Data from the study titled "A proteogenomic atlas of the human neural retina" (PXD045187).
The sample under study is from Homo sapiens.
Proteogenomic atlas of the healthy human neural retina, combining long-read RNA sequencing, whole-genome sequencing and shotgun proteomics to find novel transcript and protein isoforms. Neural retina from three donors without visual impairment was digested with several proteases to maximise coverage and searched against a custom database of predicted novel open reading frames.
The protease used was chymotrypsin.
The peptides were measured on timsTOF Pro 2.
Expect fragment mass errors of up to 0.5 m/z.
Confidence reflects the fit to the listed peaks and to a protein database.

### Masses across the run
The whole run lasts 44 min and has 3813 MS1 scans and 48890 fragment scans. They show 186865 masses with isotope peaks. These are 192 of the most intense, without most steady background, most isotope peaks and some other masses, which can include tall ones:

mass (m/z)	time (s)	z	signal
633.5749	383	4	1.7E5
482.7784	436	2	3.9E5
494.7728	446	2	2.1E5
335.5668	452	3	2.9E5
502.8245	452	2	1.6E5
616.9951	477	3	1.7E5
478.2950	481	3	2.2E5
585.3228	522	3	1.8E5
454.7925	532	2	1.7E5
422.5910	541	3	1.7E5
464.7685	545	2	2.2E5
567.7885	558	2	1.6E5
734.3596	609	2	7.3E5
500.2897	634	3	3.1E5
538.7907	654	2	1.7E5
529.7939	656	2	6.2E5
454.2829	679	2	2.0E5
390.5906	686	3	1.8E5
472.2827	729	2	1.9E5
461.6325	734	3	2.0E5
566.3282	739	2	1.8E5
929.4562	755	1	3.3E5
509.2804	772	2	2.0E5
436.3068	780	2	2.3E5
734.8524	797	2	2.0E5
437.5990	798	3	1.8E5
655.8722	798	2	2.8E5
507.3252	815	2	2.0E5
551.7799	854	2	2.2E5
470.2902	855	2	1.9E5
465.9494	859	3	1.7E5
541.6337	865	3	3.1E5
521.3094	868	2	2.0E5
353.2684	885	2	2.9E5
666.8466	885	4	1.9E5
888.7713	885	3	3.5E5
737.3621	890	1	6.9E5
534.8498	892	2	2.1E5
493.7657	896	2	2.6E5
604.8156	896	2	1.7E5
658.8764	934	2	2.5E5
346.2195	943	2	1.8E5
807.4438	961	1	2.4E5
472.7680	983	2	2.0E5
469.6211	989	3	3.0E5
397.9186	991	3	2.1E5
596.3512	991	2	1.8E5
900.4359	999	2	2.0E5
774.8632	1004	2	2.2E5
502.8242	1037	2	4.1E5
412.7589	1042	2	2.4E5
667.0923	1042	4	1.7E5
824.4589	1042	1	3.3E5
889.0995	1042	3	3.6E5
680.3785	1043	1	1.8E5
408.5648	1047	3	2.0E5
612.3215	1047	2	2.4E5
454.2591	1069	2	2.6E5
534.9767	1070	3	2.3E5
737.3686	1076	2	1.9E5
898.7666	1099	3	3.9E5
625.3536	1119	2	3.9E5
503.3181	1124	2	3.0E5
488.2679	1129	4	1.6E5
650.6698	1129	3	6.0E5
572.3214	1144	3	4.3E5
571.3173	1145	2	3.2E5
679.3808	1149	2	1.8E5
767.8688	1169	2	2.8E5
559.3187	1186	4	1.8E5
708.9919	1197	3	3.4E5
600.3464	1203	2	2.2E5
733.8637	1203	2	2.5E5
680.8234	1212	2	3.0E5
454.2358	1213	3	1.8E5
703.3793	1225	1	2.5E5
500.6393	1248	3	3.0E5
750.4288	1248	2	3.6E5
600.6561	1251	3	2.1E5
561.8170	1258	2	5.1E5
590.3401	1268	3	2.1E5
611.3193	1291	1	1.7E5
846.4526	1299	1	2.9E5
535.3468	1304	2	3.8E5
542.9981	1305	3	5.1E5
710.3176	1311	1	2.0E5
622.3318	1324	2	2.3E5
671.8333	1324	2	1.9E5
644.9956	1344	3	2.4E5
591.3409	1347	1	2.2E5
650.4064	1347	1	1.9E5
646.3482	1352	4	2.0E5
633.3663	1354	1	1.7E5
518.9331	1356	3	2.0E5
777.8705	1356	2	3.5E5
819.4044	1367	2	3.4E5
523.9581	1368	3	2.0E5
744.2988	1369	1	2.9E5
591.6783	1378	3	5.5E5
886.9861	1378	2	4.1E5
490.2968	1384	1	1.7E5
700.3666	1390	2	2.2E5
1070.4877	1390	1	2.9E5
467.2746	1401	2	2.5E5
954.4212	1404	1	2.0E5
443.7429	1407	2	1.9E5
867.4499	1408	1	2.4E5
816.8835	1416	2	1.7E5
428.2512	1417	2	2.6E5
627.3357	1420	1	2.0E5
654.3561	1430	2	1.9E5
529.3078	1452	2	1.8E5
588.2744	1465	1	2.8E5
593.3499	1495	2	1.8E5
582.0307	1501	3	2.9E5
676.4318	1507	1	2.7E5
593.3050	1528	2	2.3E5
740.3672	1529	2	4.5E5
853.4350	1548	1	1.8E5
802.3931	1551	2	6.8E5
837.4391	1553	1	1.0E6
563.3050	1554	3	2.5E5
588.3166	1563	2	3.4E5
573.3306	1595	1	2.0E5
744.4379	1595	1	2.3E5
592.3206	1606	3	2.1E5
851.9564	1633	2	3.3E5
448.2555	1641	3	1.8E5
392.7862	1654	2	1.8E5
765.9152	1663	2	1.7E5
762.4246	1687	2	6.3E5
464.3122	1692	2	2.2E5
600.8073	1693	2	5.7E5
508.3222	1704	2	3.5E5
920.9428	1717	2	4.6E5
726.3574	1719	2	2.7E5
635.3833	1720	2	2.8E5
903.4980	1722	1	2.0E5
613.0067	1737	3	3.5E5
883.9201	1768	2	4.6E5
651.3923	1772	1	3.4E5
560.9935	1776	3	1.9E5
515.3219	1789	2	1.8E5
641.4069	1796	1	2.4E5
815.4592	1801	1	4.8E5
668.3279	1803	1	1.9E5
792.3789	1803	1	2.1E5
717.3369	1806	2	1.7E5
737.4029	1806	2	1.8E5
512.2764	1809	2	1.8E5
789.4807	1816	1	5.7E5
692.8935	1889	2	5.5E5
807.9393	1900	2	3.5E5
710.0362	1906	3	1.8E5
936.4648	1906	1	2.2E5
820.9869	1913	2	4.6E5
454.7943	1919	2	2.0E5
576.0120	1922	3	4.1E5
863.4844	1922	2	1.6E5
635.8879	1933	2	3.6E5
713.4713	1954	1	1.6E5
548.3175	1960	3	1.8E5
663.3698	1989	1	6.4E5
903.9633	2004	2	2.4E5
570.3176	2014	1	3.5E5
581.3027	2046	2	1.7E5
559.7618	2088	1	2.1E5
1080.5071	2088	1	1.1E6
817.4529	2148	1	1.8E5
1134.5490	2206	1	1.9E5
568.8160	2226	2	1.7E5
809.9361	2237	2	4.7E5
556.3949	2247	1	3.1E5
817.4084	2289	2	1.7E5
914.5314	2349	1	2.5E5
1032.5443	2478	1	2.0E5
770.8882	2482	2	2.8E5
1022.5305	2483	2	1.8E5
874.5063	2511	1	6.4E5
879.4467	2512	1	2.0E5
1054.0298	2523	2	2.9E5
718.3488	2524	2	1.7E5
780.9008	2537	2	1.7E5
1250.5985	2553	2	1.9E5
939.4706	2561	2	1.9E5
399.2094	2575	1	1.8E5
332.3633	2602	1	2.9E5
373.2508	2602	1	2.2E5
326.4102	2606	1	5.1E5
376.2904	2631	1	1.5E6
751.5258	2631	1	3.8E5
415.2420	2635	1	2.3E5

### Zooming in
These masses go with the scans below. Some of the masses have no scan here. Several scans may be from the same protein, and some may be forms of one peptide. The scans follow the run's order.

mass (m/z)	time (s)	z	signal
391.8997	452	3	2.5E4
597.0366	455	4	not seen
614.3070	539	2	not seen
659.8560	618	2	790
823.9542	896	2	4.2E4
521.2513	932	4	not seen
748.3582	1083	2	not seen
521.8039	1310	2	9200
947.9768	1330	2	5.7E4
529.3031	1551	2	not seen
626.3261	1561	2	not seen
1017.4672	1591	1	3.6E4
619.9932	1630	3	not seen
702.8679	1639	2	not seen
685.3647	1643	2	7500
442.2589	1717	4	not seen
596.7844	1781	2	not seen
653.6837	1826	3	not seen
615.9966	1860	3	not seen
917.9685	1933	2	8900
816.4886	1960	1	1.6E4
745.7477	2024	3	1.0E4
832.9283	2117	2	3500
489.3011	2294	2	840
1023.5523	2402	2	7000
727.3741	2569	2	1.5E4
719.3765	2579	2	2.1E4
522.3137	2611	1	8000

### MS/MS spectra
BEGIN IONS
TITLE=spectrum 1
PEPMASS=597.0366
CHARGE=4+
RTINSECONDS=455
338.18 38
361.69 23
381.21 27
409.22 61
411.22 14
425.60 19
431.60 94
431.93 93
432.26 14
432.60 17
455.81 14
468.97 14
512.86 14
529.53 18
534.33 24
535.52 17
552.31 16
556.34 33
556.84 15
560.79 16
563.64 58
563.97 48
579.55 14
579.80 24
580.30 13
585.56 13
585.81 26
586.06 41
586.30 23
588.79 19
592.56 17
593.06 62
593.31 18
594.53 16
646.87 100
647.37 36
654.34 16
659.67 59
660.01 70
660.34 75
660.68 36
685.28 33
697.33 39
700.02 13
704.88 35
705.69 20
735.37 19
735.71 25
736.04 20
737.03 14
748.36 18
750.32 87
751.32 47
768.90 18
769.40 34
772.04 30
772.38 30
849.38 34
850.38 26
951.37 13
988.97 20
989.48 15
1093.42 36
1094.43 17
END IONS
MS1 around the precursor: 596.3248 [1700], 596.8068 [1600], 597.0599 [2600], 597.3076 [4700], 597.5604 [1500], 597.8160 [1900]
Peak annotations: [(697.33, "y6"), (534.33, "y9++ +NKK"), (646.87, "y11++ +PK"), (431.60, "y11+++"), (768.90, "y13++ +ED"), (988.97, "y17++"), (409.22, "b4"), (750.32, "b7 +PDE"), (849.38, "b8 +V"), (1093.42, "b10 +ED"), (563.64, "b15+++"), (381.21, "a4"), (593.31, "a6"), (659.67, "b12++ or y17+++"), (772.04, "b14-H2O++ or y20+++"), (592.56, "parent-H2O++++"), (751.32, "b7 isotope"), (1094.43, "b10 isotope")]
Proposed peptide: AAEHPDEVEDPKNKKDAKSNY (firm)

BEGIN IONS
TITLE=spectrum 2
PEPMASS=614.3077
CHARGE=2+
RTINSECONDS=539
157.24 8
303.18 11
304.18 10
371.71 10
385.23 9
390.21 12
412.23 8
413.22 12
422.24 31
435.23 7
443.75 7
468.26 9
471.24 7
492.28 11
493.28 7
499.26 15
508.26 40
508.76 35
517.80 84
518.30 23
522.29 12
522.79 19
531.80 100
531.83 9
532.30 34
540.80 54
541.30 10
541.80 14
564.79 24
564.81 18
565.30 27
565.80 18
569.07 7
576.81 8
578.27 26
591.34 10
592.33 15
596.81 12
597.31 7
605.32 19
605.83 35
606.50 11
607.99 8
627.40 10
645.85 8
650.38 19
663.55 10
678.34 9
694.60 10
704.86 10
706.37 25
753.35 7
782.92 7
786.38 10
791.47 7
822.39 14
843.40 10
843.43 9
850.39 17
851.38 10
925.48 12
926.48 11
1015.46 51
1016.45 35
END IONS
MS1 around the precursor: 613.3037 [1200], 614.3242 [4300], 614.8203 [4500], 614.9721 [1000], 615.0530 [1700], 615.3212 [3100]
Peak annotations: [(303.18, "y2 +HF"), (390.21, "y3 +S"), (578.27, "y5 +ST"), (706.37, "y6 +K"), (843.40, "y7 +H"), (422.24, "y7++"), (1015.46, "y9 +GD"), (508.26, "y9++"), (564.79, "y10++ +I"), (385.23, "b4"), (522.29, "b5 +H"), (650.38, "b6 +K"), (925.48, "b9 +STS"), (531.80, "b10++ +H"), (605.32, "parent-H2O++"), (1016.45, "y9 isotope")]
Proposed peptide: VIGDHKSTSHF (firm)

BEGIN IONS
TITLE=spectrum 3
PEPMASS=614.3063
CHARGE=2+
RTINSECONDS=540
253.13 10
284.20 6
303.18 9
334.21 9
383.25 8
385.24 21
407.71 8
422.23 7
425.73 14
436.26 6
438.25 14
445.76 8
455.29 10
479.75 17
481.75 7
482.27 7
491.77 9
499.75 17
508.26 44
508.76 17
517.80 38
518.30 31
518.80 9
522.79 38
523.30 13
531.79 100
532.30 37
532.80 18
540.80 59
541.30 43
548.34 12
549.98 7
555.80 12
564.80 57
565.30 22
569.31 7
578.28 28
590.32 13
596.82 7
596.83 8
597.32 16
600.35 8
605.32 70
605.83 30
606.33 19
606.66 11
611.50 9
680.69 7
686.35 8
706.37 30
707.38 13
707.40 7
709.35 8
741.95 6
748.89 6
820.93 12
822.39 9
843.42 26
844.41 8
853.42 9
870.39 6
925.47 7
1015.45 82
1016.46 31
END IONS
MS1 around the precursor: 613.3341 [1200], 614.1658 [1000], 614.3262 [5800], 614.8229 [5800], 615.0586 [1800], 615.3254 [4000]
Same precursor as scan 2 and at about the same time. The peaks in common include scan 2's y2, y5, y6, y7, y7++, y9, y9++ and y10++.
Peak annotations: [(303.18, "y2 +HF"), (578.28, "y5 +STS"), (706.37, "y6 +K"), (843.42, "y7 +H"), (422.23, "y7++"), (479.75, "y8++ +D"), (1015.45, "y9 +G"), (508.26, "y9++"), (564.80, "y10++ +I"), (385.24, "b4"), (925.47, "b9"), (531.79, "b10++ +H"), (605.32, "parent-H2O++"), (707.38, "y6 isotope"), (844.41, "y7 isotope"), (1016.46, "y9 isotope")]
Proposed peptide: VIGDHKSTSHF (firm)

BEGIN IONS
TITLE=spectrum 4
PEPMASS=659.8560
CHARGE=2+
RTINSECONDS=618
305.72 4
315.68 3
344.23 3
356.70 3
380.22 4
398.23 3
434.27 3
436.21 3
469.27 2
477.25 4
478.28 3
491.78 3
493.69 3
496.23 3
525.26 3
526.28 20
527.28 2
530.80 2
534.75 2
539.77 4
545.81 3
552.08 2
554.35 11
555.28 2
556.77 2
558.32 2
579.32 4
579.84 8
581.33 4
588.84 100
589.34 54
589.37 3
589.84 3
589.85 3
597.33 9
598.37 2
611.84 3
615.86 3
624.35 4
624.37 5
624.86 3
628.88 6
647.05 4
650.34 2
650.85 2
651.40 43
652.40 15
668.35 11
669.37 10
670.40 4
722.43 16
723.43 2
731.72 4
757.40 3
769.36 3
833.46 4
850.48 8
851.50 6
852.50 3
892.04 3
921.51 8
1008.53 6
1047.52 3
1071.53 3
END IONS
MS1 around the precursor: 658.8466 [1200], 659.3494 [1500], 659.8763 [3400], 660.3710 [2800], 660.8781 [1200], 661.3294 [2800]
Peak annotations: [(554.35, "y6"), (651.40, "y7 +P"), (722.43, "y8 +A"), (850.48, "y9 +Q"), (921.51, "y10 +A"), (1008.53, "y11 +S"), (588.84, "y13++ +PA"), (398.23, "b5"), (469.27, "b6 +A"), (597.33, "b7 +Q"), (668.35, "b8 +A"), (833.46, "y9-NH3"), (380.22, "b5-H2O"), (579.32, "b7-H2O"), (650.34, "b8-H2O"), (555.28, "y6 isotope"), (598.37, "b7 isotope"), (652.40, "y7 isotope"), (723.43, "y8 isotope")]
Proposed peptide: AAPASAQAPPPAAAK (firm)

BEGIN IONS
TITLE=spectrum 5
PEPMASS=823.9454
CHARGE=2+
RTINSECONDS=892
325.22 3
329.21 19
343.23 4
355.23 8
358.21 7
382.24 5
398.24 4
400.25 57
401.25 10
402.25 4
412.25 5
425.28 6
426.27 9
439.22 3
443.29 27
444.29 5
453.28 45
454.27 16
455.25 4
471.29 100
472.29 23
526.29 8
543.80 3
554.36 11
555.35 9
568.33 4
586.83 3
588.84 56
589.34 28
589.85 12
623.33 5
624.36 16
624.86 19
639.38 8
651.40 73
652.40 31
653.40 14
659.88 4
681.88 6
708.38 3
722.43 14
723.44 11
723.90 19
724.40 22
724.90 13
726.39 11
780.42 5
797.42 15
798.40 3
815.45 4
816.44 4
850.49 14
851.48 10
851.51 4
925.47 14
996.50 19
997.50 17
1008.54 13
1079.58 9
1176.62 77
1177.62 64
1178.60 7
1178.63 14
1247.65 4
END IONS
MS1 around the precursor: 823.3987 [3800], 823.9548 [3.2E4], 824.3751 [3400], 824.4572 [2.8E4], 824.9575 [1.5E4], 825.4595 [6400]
Compared with scan 4, this peptide measures about 328.18 Da heavier. Recurring here: that scan's y6, y7, y8, y9, y11 and y13++. Moved by the same mass: that scan's b5 to 726.39 (b8 here), b6 to 797.42 (b9 here), b7 to 925.47 (b10 here), b8 to 996.50 (b11 here).
Peak annotations: [(554.36, "y6"), (651.40, "y7 +P"), (722.43, "y8 +A"), (850.49, "y9 +Q"), (1008.54, "y11 +SA"), (1079.58, "y12 +A"), (1176.62, "y13 +P"), (588.84, "y13++"), (1247.65, "y14 +A"), (624.36, "y14++"), (659.88, "y15++ +A"), (723.90, "y16++ +Q"), (329.21, "b3 +SIQ"), (400.25, "b4 +A"), (471.29, "b5 +A"), (568.33, "b6 +P"), (639.38, "b7 +A"), (726.39, "b8 +S"), (797.42, "b9 +A"), (925.47, "b10 +Q"), (996.50, "b11 +A"), (343.23, "y4-NH3"), (439.22, "y5-H2O"), (382.24, "b4-H2O"), (453.28, "b5-H2O"), (708.38, "b8-H2O"), (443.29, "a5"), (401.25, "b4 isotope"), (472.29, "b5 isotope"), (652.40, "y7 isotope"), (798.40, "b9 isotope"), (1177.62, "y13 isotope")]
Proposed peptide: SIQAAPASAQAPPPAAAK (firm)

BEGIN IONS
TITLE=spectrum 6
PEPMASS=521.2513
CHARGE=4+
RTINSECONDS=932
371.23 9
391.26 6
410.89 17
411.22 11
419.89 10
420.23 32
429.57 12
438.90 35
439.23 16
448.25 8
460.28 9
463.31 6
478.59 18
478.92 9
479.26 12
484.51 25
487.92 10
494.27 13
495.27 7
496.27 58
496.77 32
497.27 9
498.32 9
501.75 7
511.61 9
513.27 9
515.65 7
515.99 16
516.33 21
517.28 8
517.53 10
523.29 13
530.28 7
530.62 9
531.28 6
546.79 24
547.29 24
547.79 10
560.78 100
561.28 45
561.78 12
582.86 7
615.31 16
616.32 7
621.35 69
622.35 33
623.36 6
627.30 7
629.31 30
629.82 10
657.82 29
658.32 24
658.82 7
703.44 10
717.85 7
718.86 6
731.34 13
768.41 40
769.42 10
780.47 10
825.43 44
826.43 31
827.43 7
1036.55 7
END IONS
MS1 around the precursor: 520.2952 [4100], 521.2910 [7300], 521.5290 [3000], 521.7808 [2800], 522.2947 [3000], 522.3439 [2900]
Peak annotations: [(621.35, "y5"), (768.41, "y6 +F"), (825.43, "y7 +G"), (494.27, "b4"), (496.27, "b8++"), (560.78, "b9++ +E"), (629.31, "b10++ +H"), (420.23, "b10+++"), (657.82, "b11++ +G"), (731.34, "b12++ +F"), (438.90, "b7++ or b11+++"), (622.35, "y5 isotope"), (769.42, "y6 isotope")]
Proposed peptide: ARHEERPDEHGFVAREF (firm)

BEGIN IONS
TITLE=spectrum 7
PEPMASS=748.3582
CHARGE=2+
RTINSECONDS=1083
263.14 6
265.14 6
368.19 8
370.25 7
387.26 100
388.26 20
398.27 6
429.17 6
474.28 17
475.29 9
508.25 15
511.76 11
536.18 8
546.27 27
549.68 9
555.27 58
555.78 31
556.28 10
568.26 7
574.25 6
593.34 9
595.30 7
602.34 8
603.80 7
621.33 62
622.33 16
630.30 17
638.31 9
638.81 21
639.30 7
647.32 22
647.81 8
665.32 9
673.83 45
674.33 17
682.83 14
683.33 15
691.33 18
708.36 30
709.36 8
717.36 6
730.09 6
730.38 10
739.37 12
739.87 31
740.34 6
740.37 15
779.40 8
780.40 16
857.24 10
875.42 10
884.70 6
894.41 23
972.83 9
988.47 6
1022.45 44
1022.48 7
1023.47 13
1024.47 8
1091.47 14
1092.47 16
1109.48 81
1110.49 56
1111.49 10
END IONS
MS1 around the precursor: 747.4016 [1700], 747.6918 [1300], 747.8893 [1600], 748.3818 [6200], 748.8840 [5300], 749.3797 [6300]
Peak annotations: [(387.26, "y4"), (474.28, "y5 +S"), (602.34, "y6 +Q"), (717.36, "y7 +D"), (875.42, "y9 +SA"), (988.47, "y10 +L"), (508.25, "b5"), (621.33, "b6 +L"), (708.36, "b7 +S"), (779.40, "b8 +A"), (894.41, "b9 +D"), (1022.45, "b10 +Q"), (511.76, "b10++"), (1109.48, "b11 +S"), (555.27, "b11++"), (603.80, "b12++ +P"), (647.32, "b13++ +S"), (682.83, "b14++ +A"), (370.25, "y4-NH3"), (691.33, "b7-NH3"), (1091.47, "b11-H2O"), (1092.47, "b11-NH3"), (593.34, "a6"), (739.37, "parent-H2O++"), (388.26, "y4 isotope"), (622.33, "b6 isotope"), (709.36, "b7 isotope"), (1110.49, "b11 isotope")]
Proposed peptide: HANANLSADQSPSAL (firm)

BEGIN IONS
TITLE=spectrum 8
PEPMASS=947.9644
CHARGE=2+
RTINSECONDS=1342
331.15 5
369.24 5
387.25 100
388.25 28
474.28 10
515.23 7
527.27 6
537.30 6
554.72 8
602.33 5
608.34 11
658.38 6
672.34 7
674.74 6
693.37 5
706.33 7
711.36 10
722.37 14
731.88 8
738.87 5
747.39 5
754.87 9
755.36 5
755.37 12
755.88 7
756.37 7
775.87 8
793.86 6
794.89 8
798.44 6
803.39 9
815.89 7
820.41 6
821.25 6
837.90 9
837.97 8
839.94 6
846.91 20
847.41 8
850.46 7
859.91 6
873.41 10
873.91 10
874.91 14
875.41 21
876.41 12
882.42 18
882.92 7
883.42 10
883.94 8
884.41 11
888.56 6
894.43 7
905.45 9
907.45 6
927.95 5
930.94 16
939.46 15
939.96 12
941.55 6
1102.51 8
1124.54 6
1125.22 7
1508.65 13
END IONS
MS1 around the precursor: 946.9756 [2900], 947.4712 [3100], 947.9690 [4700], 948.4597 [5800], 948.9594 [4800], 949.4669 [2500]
Compared with scan 7, the neutral mass is about 399.21 Da heavier. The peaks in common include scan 7's y4, y5, y6 and y9. Moved by the same mass, divided by the ion's charge: scan 7's b5 to 907.45 (b10 here), b10++ to 711.36 (b15++ here), b11 to 1508.65 (b16 here), b11++ to 754.87 (b16++ here), b12++ to 803.39 (b17++ here).
Peak annotations: [(387.25, "y4"), (474.28, "y5 +S"), (602.33, "y6 +Q"), (875.41, "y9 +SAD"), (1102.51, "y11 +NL"), (537.30, "b6"), (608.34, "b7 +A"), (722.37, "b8 +N"), (907.45, "b10 +AN"), (711.36, "b15++"), (1508.65, "b16 +S"), (754.87, "b16++"), (803.39, "b17++ +P"), (846.91, "b18++ +S"), (882.42, "b19++ +A"), (369.24, "y4-H2O"), (388.25, "y4 isotope"), (876.41, "y9 isotope")]
Proposed peptide: AASGLHANANLSADQSPSAL (firm)

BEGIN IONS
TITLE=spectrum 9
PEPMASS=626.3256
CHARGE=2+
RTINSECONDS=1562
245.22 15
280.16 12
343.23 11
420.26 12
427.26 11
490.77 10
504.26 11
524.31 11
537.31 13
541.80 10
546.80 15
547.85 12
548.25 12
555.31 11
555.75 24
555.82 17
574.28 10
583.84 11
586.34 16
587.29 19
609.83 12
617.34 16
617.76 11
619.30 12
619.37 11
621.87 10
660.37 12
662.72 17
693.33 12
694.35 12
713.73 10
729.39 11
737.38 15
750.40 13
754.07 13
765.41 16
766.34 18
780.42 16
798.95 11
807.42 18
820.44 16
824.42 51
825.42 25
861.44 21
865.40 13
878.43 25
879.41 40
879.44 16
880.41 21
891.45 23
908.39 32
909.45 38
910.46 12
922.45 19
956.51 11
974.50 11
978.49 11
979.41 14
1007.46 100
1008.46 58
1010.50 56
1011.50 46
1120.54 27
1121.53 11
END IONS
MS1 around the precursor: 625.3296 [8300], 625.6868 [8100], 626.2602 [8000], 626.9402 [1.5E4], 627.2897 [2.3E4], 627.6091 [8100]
Peak annotations: [(245.22, "y2 +IL"), (537.31, "y4 +YE"), (780.42, "y6 +DK"), (909.45, "y7 +E"), (1010.50, "y8 +T"), (555.31, "y9++ +V"), (343.23, "b4"), (587.29, "b6 +ED"), (878.43, "b8 +KY"), (1007.46, "b9 +E"), (1120.54, "b10 +I"), (891.45, "y7-H2O"), (861.44, "b8-NH3"), (617.34, "parent-H2O++"), (910.46, "y7 isotope"), (1008.46, "b9 isotope"), (1011.50, "y8 isotope"), (1121.53, "b10 isotope")]
Proposed peptide: AAVTEDKYEIL (firm)

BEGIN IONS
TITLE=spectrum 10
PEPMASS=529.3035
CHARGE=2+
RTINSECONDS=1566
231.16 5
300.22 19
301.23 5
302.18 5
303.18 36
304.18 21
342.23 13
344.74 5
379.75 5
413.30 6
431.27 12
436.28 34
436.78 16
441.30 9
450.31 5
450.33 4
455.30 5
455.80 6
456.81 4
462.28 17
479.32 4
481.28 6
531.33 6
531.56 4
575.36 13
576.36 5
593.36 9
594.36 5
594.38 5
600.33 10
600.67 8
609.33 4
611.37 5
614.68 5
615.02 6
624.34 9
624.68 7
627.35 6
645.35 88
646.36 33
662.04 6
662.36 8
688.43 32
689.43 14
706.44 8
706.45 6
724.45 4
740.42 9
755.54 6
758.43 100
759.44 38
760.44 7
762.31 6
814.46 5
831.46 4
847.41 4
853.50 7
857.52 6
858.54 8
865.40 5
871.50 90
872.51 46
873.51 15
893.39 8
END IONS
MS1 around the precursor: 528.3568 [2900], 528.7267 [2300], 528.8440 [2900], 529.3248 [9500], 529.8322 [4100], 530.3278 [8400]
Peak annotations: [(303.18, "y2 +HF"), (431.27, "y3 +K"), (645.35, "y5 +DV"), (758.43, "y6 +L"), (379.75, "y6++"), (871.50, "y7 +L"), (436.28, "y7++"), (300.22, "b3 +SVL"), (413.30, "b4 +L"), (755.54, "b7 +DVK"), (740.42, "y6-H2O"), (853.50, "y7-H2O"), (609.33, "b6-H2O"), (646.36, "y5 isotope"), (759.44, "y6 isotope"), (872.51, "y7 isotope")]
Proposed peptide: SVLLDVKHF (firm)

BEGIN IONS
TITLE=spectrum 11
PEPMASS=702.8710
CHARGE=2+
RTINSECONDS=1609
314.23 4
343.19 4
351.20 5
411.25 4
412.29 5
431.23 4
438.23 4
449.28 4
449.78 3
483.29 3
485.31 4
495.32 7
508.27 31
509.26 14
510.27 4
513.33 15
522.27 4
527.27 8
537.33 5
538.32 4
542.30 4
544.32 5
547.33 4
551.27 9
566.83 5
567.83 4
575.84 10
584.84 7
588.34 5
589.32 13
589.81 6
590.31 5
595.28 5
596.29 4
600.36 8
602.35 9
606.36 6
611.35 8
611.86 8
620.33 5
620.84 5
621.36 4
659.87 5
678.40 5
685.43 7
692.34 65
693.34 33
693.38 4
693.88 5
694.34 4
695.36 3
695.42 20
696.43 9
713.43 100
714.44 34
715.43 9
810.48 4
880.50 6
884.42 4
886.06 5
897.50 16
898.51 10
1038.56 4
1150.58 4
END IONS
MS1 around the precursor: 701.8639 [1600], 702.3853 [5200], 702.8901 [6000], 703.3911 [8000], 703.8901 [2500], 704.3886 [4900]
Peak annotations: [(411.25, "y4"), (508.27, "y5 +P"), (595.28, "y6 +S"), (692.34, "y7 +P"), (412.29, "b4"), (513.33, "b5 +T"), (600.36, "b6 +S"), (713.43, "b7 +I"), (810.48, "b8 +P"), (897.50, "b9 +S"), (495.32, "b5-H2O"), (695.42, "b7-H2O"), (880.50, "b9-NH3"), (1150.58, "b12-H2O"), (575.84, "b12-H2O++"), (485.31, "a5"), (685.43, "a7"), (693.88, "parent-H2O++"), (509.26, "y5 isotope"), (693.34, "y7 isotope"), (714.44, "b7 isotope"), (898.51, "b9 isotope")]
Proposed peptide: SPKVTSIPSPSSAF (firm)

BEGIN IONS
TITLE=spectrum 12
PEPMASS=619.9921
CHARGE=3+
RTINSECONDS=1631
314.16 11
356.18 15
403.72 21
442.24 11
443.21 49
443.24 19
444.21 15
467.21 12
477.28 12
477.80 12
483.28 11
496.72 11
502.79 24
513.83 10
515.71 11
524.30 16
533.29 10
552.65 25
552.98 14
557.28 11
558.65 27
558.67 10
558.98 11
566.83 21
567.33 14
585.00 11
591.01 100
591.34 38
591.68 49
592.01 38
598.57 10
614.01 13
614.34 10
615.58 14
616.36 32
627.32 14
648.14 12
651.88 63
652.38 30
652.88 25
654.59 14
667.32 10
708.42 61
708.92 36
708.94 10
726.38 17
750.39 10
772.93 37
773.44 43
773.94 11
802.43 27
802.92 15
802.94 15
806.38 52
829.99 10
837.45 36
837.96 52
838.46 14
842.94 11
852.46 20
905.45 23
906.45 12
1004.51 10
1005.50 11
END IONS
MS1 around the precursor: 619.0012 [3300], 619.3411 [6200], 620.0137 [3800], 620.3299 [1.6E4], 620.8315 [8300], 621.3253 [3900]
Peak annotations: [(483.28, "y4"), (806.38, "y7 +GEH"), (905.45, "y8 +V"), (1004.51, "y9 +V"), (502.79, "y9++"), (566.83, "y10++ +K"), (616.36, "y11++ +V"), (651.88, "y12++ +A"), (708.42, "y13++ +I"), (772.93, "y14++ +E"), (837.45, "y15++ +E"), (591.01, "y16+++ +P"), (314.16, "b3 +SPE"), (443.21, "b4 +E"), (627.32, "b6 +IA"), (726.38, "b7 +V"), (477.28, "b9++ +KV"), (802.43, "b15++"), (614.34, "parent-H2O+++"), (906.45, "y8 isotope")]
Proposed peptide: SPEEIAVKVVGEHVEVH (firm)

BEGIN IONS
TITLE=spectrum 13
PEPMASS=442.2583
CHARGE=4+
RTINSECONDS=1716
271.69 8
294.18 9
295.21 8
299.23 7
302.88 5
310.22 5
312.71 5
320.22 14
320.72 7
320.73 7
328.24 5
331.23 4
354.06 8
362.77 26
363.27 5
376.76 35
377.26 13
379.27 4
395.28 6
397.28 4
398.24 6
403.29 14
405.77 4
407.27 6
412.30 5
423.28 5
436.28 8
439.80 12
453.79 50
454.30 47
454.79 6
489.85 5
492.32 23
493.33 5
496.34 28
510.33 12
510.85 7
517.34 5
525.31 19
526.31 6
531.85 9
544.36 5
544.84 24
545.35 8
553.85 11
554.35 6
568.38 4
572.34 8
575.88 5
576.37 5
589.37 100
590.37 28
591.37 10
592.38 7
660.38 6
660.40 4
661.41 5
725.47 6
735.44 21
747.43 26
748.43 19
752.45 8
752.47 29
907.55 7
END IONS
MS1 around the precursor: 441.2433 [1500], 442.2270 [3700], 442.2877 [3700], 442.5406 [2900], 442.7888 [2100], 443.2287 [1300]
Peak annotations: [(492.32, "y4"), (589.37, "y5 +P"), (660.38, "y6 +A"), (747.43, "y7 +S"), (271.69, "b5++"), (320.22, "b6++ +P"), (752.47, "b7 +L"), (376.76, "b7++"), (453.79, "b9++ +PG"), (510.33, "b10++ +L"), (553.85, "b11++ +S"), (572.34, "y5-NH3"), (525.31, "b5-NH3"), (544.84, "b11-H2O++"), (735.44, "b7-NH3 or b15-H2O++"), (493.33, "y4 isotope"), (526.31, "b5-NH3 isotope"), (590.37, "y5 isotope")]
Proposed peptide: RRASAPLPGLSAPGRLF (firm)

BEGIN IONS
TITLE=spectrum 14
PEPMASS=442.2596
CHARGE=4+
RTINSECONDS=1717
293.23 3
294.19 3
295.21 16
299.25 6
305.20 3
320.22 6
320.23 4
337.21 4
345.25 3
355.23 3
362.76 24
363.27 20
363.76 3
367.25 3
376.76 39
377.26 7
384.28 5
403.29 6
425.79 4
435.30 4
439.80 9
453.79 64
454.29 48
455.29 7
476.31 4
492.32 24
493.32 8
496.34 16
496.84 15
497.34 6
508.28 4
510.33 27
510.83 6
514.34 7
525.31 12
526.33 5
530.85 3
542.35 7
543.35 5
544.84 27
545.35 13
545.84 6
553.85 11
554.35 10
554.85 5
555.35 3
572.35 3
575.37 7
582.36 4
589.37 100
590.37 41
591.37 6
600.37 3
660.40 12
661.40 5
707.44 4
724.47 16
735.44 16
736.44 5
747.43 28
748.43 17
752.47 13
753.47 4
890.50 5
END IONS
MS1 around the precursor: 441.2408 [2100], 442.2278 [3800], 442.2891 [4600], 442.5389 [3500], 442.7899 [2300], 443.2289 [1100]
Same precursor as scan 13 and at about the same time. Shared peaks include scan 13's b7++, b9++, b10++, b11++, y4, y5, y6 and y7.
Peak annotations: [(435.30, "y3 +RLF"), (492.32, "y4 +G"), (589.37, "y5 +P"), (660.40, "y6 +A"), (747.43, "y7 +S"), (384.28, "b3 +RRA"), (542.35, "b5 +SA"), (752.47, "b7 +PL"), (376.76, "b7++"), (453.79, "b9++ +PG"), (510.33, "b10++ +L"), (553.85, "b11++ +S"), (496.84, "b15+++"), (572.35, "y5-NH3"), (367.25, "b3-NH3"), (525.31, "b5-NH3"), (544.84, "b11-H2O++"), (724.47, "a7"), (295.21, "b2-H2O or y5++"), (735.44, "b7-NH3 or b15-H2O++"), (493.32, "y4 isotope"), (526.33, "b5-NH3 isotope"), (590.37, "y5 isotope"), (661.40, "y6 isotope"), (748.43, "y7 isotope"), (753.47, "b7 isotope")]
Proposed peptide: RRASAPLPGLSAPGRLF (firm)

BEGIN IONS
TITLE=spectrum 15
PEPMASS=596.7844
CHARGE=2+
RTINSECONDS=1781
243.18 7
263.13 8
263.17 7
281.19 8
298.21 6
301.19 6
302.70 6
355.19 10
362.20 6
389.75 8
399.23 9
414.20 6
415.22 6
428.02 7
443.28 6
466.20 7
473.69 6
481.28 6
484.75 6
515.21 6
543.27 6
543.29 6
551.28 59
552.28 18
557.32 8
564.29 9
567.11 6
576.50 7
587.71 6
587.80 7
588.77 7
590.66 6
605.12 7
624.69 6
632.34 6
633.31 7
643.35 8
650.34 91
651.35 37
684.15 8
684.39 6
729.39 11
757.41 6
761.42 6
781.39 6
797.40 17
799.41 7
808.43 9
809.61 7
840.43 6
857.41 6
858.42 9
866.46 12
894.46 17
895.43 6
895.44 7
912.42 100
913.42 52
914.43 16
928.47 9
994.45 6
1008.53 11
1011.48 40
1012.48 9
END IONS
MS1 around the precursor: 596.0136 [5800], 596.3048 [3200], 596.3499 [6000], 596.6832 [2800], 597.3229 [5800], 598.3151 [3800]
Peak annotations: [(281.19, "y2 +VY"), (543.27, "y4 +FD"), (551.28, "b5"), (650.34, "b6 +V"), (797.40, "b7 +F"), (399.23, "b7++"), (912.42, "b8 +D"), (1011.48, "b9 +V"), (263.13, "y2-H2O"), (632.34, "b6-H2O"), (633.31, "b6-NH3"), (894.46, "b8-H2O"), (994.45, "b9-NH3"), (587.80, "parent-H2O++"), (552.28, "b5 isotope"), (651.35, "b6 isotope"), (913.42, "b8 isotope"), (1012.48, "b9 isotope")]
Proposed peptide: HLGNEVFDVY (firm)

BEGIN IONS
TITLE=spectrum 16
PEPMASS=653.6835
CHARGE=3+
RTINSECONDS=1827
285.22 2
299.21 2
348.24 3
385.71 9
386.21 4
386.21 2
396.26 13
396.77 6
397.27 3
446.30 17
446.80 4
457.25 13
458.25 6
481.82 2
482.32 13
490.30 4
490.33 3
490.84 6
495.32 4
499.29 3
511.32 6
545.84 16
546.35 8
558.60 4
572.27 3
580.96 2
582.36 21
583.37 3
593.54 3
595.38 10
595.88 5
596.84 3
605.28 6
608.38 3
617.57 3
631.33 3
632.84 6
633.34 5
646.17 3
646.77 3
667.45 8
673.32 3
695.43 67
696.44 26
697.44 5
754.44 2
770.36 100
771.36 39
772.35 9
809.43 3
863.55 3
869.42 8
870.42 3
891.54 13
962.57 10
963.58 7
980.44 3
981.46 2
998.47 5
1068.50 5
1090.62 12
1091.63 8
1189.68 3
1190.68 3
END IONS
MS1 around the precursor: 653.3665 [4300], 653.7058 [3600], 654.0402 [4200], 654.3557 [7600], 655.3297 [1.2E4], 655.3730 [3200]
Peak annotations: [(457.25, "y4"), (572.27, "y5 +D"), (673.32, "y6 +T"), (770.36, "y7 +P"), (385.71, "y7++"), (869.42, "y8 +V"), (499.29, "y9++ +Q"), (1068.50, "y10 +A"), (632.84, "y12++ +PV"), (511.32, "b5"), (582.36, "b6 +A"), (695.43, "b7 +L"), (348.24, "b7++"), (396.77, "b8++ +P"), (891.54, "b9 +V"), (446.30, "b9++"), (962.57, "b10 +A"), (481.82, "b10++"), (1090.62, "b11 +Q"), (545.84, "b11++"), (1189.68, "b12 +V"), (595.38, "b12++"), (980.44, "y9-NH3"), (667.45, "a7"), (583.37, "b6 isotope"), (696.44, "b7 isotope"), (771.36, "y7 isotope"), (870.42, "y8 isotope"), (963.58, "b10 isotope"), (1091.63, "b11 isotope"), (1190.68, "b12 isotope")]
Proposed peptide: RAPSVALPVAQVPTDPGHF (firm)

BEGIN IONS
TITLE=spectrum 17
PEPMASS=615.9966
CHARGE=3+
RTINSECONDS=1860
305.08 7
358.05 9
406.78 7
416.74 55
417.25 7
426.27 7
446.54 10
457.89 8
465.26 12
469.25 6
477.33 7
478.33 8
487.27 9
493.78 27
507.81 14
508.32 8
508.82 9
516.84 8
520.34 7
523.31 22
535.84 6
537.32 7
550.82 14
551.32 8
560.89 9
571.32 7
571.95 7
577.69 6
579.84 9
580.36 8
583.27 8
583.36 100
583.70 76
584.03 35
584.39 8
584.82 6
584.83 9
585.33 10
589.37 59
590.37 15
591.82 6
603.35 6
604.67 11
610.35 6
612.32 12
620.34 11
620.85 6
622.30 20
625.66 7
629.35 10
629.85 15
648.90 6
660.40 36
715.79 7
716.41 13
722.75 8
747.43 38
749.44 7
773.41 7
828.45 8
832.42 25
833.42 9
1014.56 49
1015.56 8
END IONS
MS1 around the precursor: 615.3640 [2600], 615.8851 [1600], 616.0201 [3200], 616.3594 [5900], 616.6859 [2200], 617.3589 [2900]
Relative to scan 14, this peptide measures about 79.96 Da heavier. Recurring here: scan 14's y5, y6 and y7. Moved by the same mass, divided by the ion's charge: that scan's b5 to 622.30, b7 to 832.42, b9++ to 493.78.
Peak annotations: [(589.37, "y5"), (660.40, "y6 +A"), (747.43, "y7 +S"), (1014.56, "y10 +PGL"), (507.81, "y10++"), (551.32, "b4"), (622.30, "b5 +A"), (832.42, "b7 +PL"), (465.26, "b8++ +P"), (493.78, "b9++ +G"), (571.32, "y5-H2O"), (580.36, "b12-H3PO4++"), (620.34, "b12-H2O++"), (416.74, "b7++ or b8-H3PO4++"), (523.31, "a4 or b15+++"), (629.35, "b12++ or b13-H3PO4++"), (583.36, "parent-H3PO4+++"), (590.37, "y5 isotope"), (833.42, "b7 isotope"), (1015.56, "y10 isotope")]
Proposed peptide: RRAS[Phospho]APLPGLSAPGRLF (good)

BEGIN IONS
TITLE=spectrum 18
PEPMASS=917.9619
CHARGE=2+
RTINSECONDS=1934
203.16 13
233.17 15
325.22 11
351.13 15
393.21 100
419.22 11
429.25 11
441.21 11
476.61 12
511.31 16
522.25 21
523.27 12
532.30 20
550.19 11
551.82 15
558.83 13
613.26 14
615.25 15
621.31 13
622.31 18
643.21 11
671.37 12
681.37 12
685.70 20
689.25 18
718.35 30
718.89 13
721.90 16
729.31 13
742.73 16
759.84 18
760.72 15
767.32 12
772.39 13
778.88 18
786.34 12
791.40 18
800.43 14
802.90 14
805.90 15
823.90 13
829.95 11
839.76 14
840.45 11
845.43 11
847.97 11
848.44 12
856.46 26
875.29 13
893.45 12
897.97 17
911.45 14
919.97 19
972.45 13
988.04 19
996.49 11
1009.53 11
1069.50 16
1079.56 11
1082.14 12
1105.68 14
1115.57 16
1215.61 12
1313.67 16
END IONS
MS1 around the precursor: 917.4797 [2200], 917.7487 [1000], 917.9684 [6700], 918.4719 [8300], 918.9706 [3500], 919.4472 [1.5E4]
Peak annotations: no assignments
Proposed peptide: unknown

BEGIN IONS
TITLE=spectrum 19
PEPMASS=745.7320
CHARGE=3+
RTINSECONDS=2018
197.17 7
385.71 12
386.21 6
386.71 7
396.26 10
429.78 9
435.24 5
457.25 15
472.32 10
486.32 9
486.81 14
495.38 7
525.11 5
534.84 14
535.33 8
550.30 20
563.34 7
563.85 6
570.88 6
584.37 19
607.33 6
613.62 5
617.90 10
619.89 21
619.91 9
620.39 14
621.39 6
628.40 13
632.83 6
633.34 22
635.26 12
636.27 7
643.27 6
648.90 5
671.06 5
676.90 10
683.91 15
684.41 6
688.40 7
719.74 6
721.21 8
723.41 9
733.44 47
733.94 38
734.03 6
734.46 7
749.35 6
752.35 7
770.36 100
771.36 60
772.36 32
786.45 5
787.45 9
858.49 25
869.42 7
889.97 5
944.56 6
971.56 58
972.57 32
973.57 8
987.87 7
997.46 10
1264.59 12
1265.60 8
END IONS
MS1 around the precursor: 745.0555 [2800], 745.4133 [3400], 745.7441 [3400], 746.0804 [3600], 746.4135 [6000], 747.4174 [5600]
Against scan 16, the neutral mass is about 276.15 Da heavier. The peaks in common include scan 16's y4, y7, y7++, y8 and y12++. Moved by the same mass, divided by the ion's charge: scan 16's b5 to 787.45 (b7 here), b6 to 858.49 (b8 here), b7 to 971.56 (b9 here), b10++ to 619.89 (b12++ here), b11++ to 683.91 (b13++ here).
Peak annotations: [(457.25, "y4"), (770.36, "y7 +PTD"), (385.71, "y7++"), (869.42, "y8 +V"), (435.24, "y8++"), (997.46, "y9 +Q"), (1264.59, "y12 +PVA"), (632.83, "y12++"), (688.40, "b6"), (787.45, "b7 +V"), (858.49, "b8 +A"), (429.78, "b8++"), (971.56, "b9 +L"), (619.89, "b12++ +PVA"), (683.91, "b13++ +Q"), (733.44, "b14++ +V"), (889.97, "b17++ +PTD"), (752.35, "y7-H2O"), (486.32, "b4-H2O or b9++"), (534.84, "b10++ or y10++"), (584.37, "b11++ or y11++"), (771.36, "y7 isotope"), (972.57, "b9 isotope"), (1265.60, "y12 isotope")]
Proposed peptide: YLRAPSVALPVAQVPTDPGHF (firm)

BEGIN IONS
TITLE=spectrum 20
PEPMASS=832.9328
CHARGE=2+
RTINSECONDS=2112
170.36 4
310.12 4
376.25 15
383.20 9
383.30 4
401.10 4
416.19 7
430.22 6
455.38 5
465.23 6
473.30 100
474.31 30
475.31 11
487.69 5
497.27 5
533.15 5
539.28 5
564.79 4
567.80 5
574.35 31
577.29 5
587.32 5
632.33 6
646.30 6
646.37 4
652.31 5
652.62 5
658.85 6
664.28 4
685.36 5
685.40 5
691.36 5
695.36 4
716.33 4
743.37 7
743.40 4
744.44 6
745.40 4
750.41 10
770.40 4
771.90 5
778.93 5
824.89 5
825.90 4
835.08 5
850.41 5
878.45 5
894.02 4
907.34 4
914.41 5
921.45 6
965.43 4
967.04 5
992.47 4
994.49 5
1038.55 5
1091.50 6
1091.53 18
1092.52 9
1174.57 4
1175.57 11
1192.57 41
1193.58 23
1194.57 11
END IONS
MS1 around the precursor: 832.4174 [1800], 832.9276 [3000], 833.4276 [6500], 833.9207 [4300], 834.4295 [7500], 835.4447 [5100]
Peak annotations: [(376.25, "y3 +PLF"), (473.30, "y4 +P"), (574.35, "y5 +T"), (744.44, "y7 +AV"), (383.20, "b4"), (850.41, "b9"), (921.45, "b10 +A"), (992.47, "b11 +A"), (1091.53, "b12 +V"), (1192.57, "b13 +T"), (750.41, "b16++ +PPL"), (1174.57, "b13-H2O"), (1175.57, "b13-NH3"), (539.28, "a6"), (474.31, "y4 isotope"), (1092.52, "b12 isotope"), (1193.58, "b13 isotope")]
Proposed peptide: SSHASPSPVAAVTPPLF (firm)

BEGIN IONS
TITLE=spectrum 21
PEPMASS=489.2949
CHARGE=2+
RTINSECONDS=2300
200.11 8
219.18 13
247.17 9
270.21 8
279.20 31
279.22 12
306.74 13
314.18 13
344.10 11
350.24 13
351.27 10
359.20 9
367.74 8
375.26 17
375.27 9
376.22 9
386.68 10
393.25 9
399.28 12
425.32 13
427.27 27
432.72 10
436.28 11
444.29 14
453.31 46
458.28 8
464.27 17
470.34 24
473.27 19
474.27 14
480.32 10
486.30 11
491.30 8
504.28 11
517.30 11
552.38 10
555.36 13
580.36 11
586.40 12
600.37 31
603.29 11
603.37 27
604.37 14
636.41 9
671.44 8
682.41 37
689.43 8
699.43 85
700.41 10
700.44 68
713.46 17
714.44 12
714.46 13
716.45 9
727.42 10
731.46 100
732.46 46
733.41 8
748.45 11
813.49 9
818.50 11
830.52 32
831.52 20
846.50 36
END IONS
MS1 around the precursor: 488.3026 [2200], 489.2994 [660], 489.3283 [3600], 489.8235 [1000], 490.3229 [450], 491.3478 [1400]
Peak annotations: [(279.20, "y2 +FL"), (393.25, "y3 +N"), (603.37, "y5 +LP"), (731.46, "y6 +K"), (830.52, "y7 +V"), (247.17, "b2 +FV"), (375.26, "b3 +K"), (699.43, "b6 +LPN"), (846.50, "b7 +F"), (473.27, "y4-NH3"), (813.49, "y7-NH3"), (470.34, "b4-H2O"), (682.41, "b6-NH3"), (219.18, "a2"), (480.32, "parent-H2O++"), (700.41, "b6 isotope"), (732.46, "y6 isotope"), (831.52, "y7 isotope")]
Proposed peptide: FVKLPNFL (firm)

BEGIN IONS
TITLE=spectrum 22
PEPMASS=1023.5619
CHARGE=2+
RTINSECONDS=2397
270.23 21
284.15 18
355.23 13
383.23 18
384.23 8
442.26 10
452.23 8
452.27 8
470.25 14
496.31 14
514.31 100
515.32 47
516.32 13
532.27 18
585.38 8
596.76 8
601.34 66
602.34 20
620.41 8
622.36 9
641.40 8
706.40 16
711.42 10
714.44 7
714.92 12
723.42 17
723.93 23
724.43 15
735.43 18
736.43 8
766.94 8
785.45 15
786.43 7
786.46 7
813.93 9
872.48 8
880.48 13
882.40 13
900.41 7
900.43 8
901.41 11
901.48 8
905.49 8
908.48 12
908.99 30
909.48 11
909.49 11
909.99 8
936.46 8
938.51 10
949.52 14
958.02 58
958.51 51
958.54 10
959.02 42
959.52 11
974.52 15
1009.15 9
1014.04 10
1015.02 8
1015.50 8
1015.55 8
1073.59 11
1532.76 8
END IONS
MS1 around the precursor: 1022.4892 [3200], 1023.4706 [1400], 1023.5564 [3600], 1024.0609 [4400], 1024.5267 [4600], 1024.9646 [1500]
Peak annotations: [(514.31, "y5"), (601.34, "y6 +S"), (714.44, "y7 +L"), (785.45, "y8 +A"), (872.48, "y9 +S"), (270.23, "b2 +RL"), (620.41, "b6"), (735.43, "b7 +D"), (974.52, "b10 +PAA"), (1073.59, "b11 +V"), (723.42, "b15++"), (1532.76, "b16 +S"), (766.94, "b16++"), (908.48, "b19++ +PEG"), (958.02, "b20++ +V"), (496.31, "y5-H2O"), (515.32, "y5 isotope"), (736.43, "b7 isotope"), (786.43, "y8 isotope")]
Proposed peptide: RLPPGVDPAAVTSALSPEGVL (firm)

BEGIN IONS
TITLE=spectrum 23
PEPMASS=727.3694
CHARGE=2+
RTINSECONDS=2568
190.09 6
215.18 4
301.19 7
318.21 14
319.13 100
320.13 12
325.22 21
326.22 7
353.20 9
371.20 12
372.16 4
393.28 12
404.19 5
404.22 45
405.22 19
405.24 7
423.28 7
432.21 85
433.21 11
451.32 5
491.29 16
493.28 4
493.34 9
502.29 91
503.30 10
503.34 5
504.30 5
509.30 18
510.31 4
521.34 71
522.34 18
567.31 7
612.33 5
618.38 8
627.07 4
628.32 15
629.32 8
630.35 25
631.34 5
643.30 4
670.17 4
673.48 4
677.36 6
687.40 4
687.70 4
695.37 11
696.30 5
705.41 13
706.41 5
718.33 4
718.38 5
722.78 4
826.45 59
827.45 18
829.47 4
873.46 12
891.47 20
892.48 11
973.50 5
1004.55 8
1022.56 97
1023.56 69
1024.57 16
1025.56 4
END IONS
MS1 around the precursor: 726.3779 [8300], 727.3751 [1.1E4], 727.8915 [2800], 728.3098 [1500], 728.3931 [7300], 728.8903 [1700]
Peak annotations: [(318.21, "y2 +WL"), (405.22, "y3 +S"), (502.29, "y4 +P"), (630.35, "y5 +Q"), (826.45, "y7 +PV"), (1022.56, "y9 +PV"), (190.09, "b1 +[Acetyl]-M[Oxidation]"), (319.13, "b2 +E"), (432.21, "b3 +I"), (628.32, "b5 +PV"), (612.33, "y5-H2O"), (1004.55, "y9-H2O"), (404.22, "a3"), (718.38, "parent-H2O++"), (433.21, "b3 isotope"), (503.30, "y4 isotope"), (629.32, "b5 isotope"), (631.34, "y5 isotope"), (827.45, "y7 isotope"), (1023.56, "y9 isotope")]
Proposed peptide: [Acetyl]-M[Oxidation]EIPVPVQPSWL (firm)

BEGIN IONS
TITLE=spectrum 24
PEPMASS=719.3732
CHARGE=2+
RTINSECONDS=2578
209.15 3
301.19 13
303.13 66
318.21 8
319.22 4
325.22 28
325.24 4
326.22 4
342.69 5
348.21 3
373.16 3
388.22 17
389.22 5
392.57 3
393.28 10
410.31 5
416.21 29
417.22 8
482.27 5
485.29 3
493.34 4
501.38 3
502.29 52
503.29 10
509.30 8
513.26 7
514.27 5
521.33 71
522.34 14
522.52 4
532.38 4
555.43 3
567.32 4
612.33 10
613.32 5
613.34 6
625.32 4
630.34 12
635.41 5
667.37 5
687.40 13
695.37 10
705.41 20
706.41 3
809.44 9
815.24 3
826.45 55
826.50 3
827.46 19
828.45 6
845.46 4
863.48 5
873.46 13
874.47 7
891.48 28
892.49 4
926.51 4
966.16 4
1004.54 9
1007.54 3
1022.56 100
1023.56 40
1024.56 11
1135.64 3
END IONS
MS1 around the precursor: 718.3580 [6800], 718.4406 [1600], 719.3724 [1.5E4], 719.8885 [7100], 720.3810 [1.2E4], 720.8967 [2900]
Compared with scan 23, the neutral mass is about 15.99 Da lighter. The peaks in common include scan 23's y2, y4, y5, y7 and y9. Shifted by that mass: that scan's b2 to 303.13, b3 to 416.21, b5 to 612.33.
Peak annotations: [(318.21, "y2 +WL"), (502.29, "y4 +PS"), (630.34, "y5 +Q"), (826.45, "y7 +PV"), (1022.56, "y9 +PV"), (1135.64, "y10 +I"), (303.13, "b2 +[Acetyl]-ME"), (416.21, "b3 +I"), (513.26, "b4 +P"), (612.33, "b5 +V"), (301.19, "y2-NH3"), (809.44, "y7-NH3"), (1004.54, "y9-H2O"), (388.22, "a3"), (417.22, "b3 isotope"), (503.29, "y4 isotope"), (1023.56, "y9 isotope")]
Proposed peptide: [Acetyl]-MEIPVPVQPSWL (firm)

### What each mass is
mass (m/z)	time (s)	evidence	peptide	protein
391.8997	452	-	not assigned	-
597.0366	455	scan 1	AAEHPDEVEDPKNKKDAKSNY	SMAP
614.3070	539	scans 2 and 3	VIGDHKSTSHF	SMAP
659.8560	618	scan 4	AAPASAQAPPPAAAK	HSPB6
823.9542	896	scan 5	SIQAAPASAQAPPPAAAK	HSPB6
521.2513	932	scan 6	ARHEERPDEHGFVAREF	HSPB6
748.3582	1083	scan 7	HANANLSADQSPSAL	PDLIM5
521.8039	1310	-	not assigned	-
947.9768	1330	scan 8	AASGLHANANLSADQSPSAL	PDLIM5
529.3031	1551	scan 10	SVLLDVKHF	HSPB6
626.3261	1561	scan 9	AAVTEDKYEIL	ILF3
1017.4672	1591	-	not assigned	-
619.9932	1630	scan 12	SPEEIAVKVVGEHVEVH	HSPB6
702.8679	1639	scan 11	SPKVTSIPSPSSAF	PDLIM5
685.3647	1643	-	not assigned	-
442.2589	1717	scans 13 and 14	RRASAPLPGLSAPGRLF	HSPB6
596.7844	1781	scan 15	HLGNEVFDVY	LEO1
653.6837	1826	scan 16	RAPSVALPVAQVPTDPGHF	HSPB6
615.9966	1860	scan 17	RRAS[Phospho]APLPGLSAPGRLF	HSPB6
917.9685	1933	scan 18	not assigned	-
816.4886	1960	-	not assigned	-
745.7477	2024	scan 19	YLRAPSVALPVAQVPTDPGHF	HSPB6
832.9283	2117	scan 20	SSHASPSPVAAVTPPLF	PDLIM5
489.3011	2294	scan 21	FVKLPNFL	LEO1
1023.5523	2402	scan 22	RLPPGVDPAAVTSALSPEGVL	HSPB6
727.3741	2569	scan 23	[Acetyl]-M[Oxidation]EIPVPVQPSWL	HSPB6
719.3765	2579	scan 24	[Acetyl]-MEIPVPVQPSWL	HSPB6
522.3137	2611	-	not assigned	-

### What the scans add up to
- Scans 1, 2 and 3: 2 peptides of Small acidic protein (SMAP, O00193). These scans cover residues 57-67 and 153-173 of its 183 residues.
- Scans 4, 5, 6, 10, 12, 13, 14, 16, 17, 19, 22, 23 and 24: 10 peptides of Heat shock protein beta-6 (HSPB6, O14558). These scans cover residues 1-29, 54-117 and 122-160 of its 160 residues.
- Scans 7, 8, 11 and 20: 4 peptides of PDZ and LIM domain protein 5 (PDLIM5, Q96HC4). These scans cover residues 137-150 and 158-194 of its 596 residues.
- Scans 15 and 21: 2 peptides of RNA polymerase-associated protein LEO1 (LEO1, Q8WVC0). These scans cover residues 375-382 and 451-460 of its 666 residues.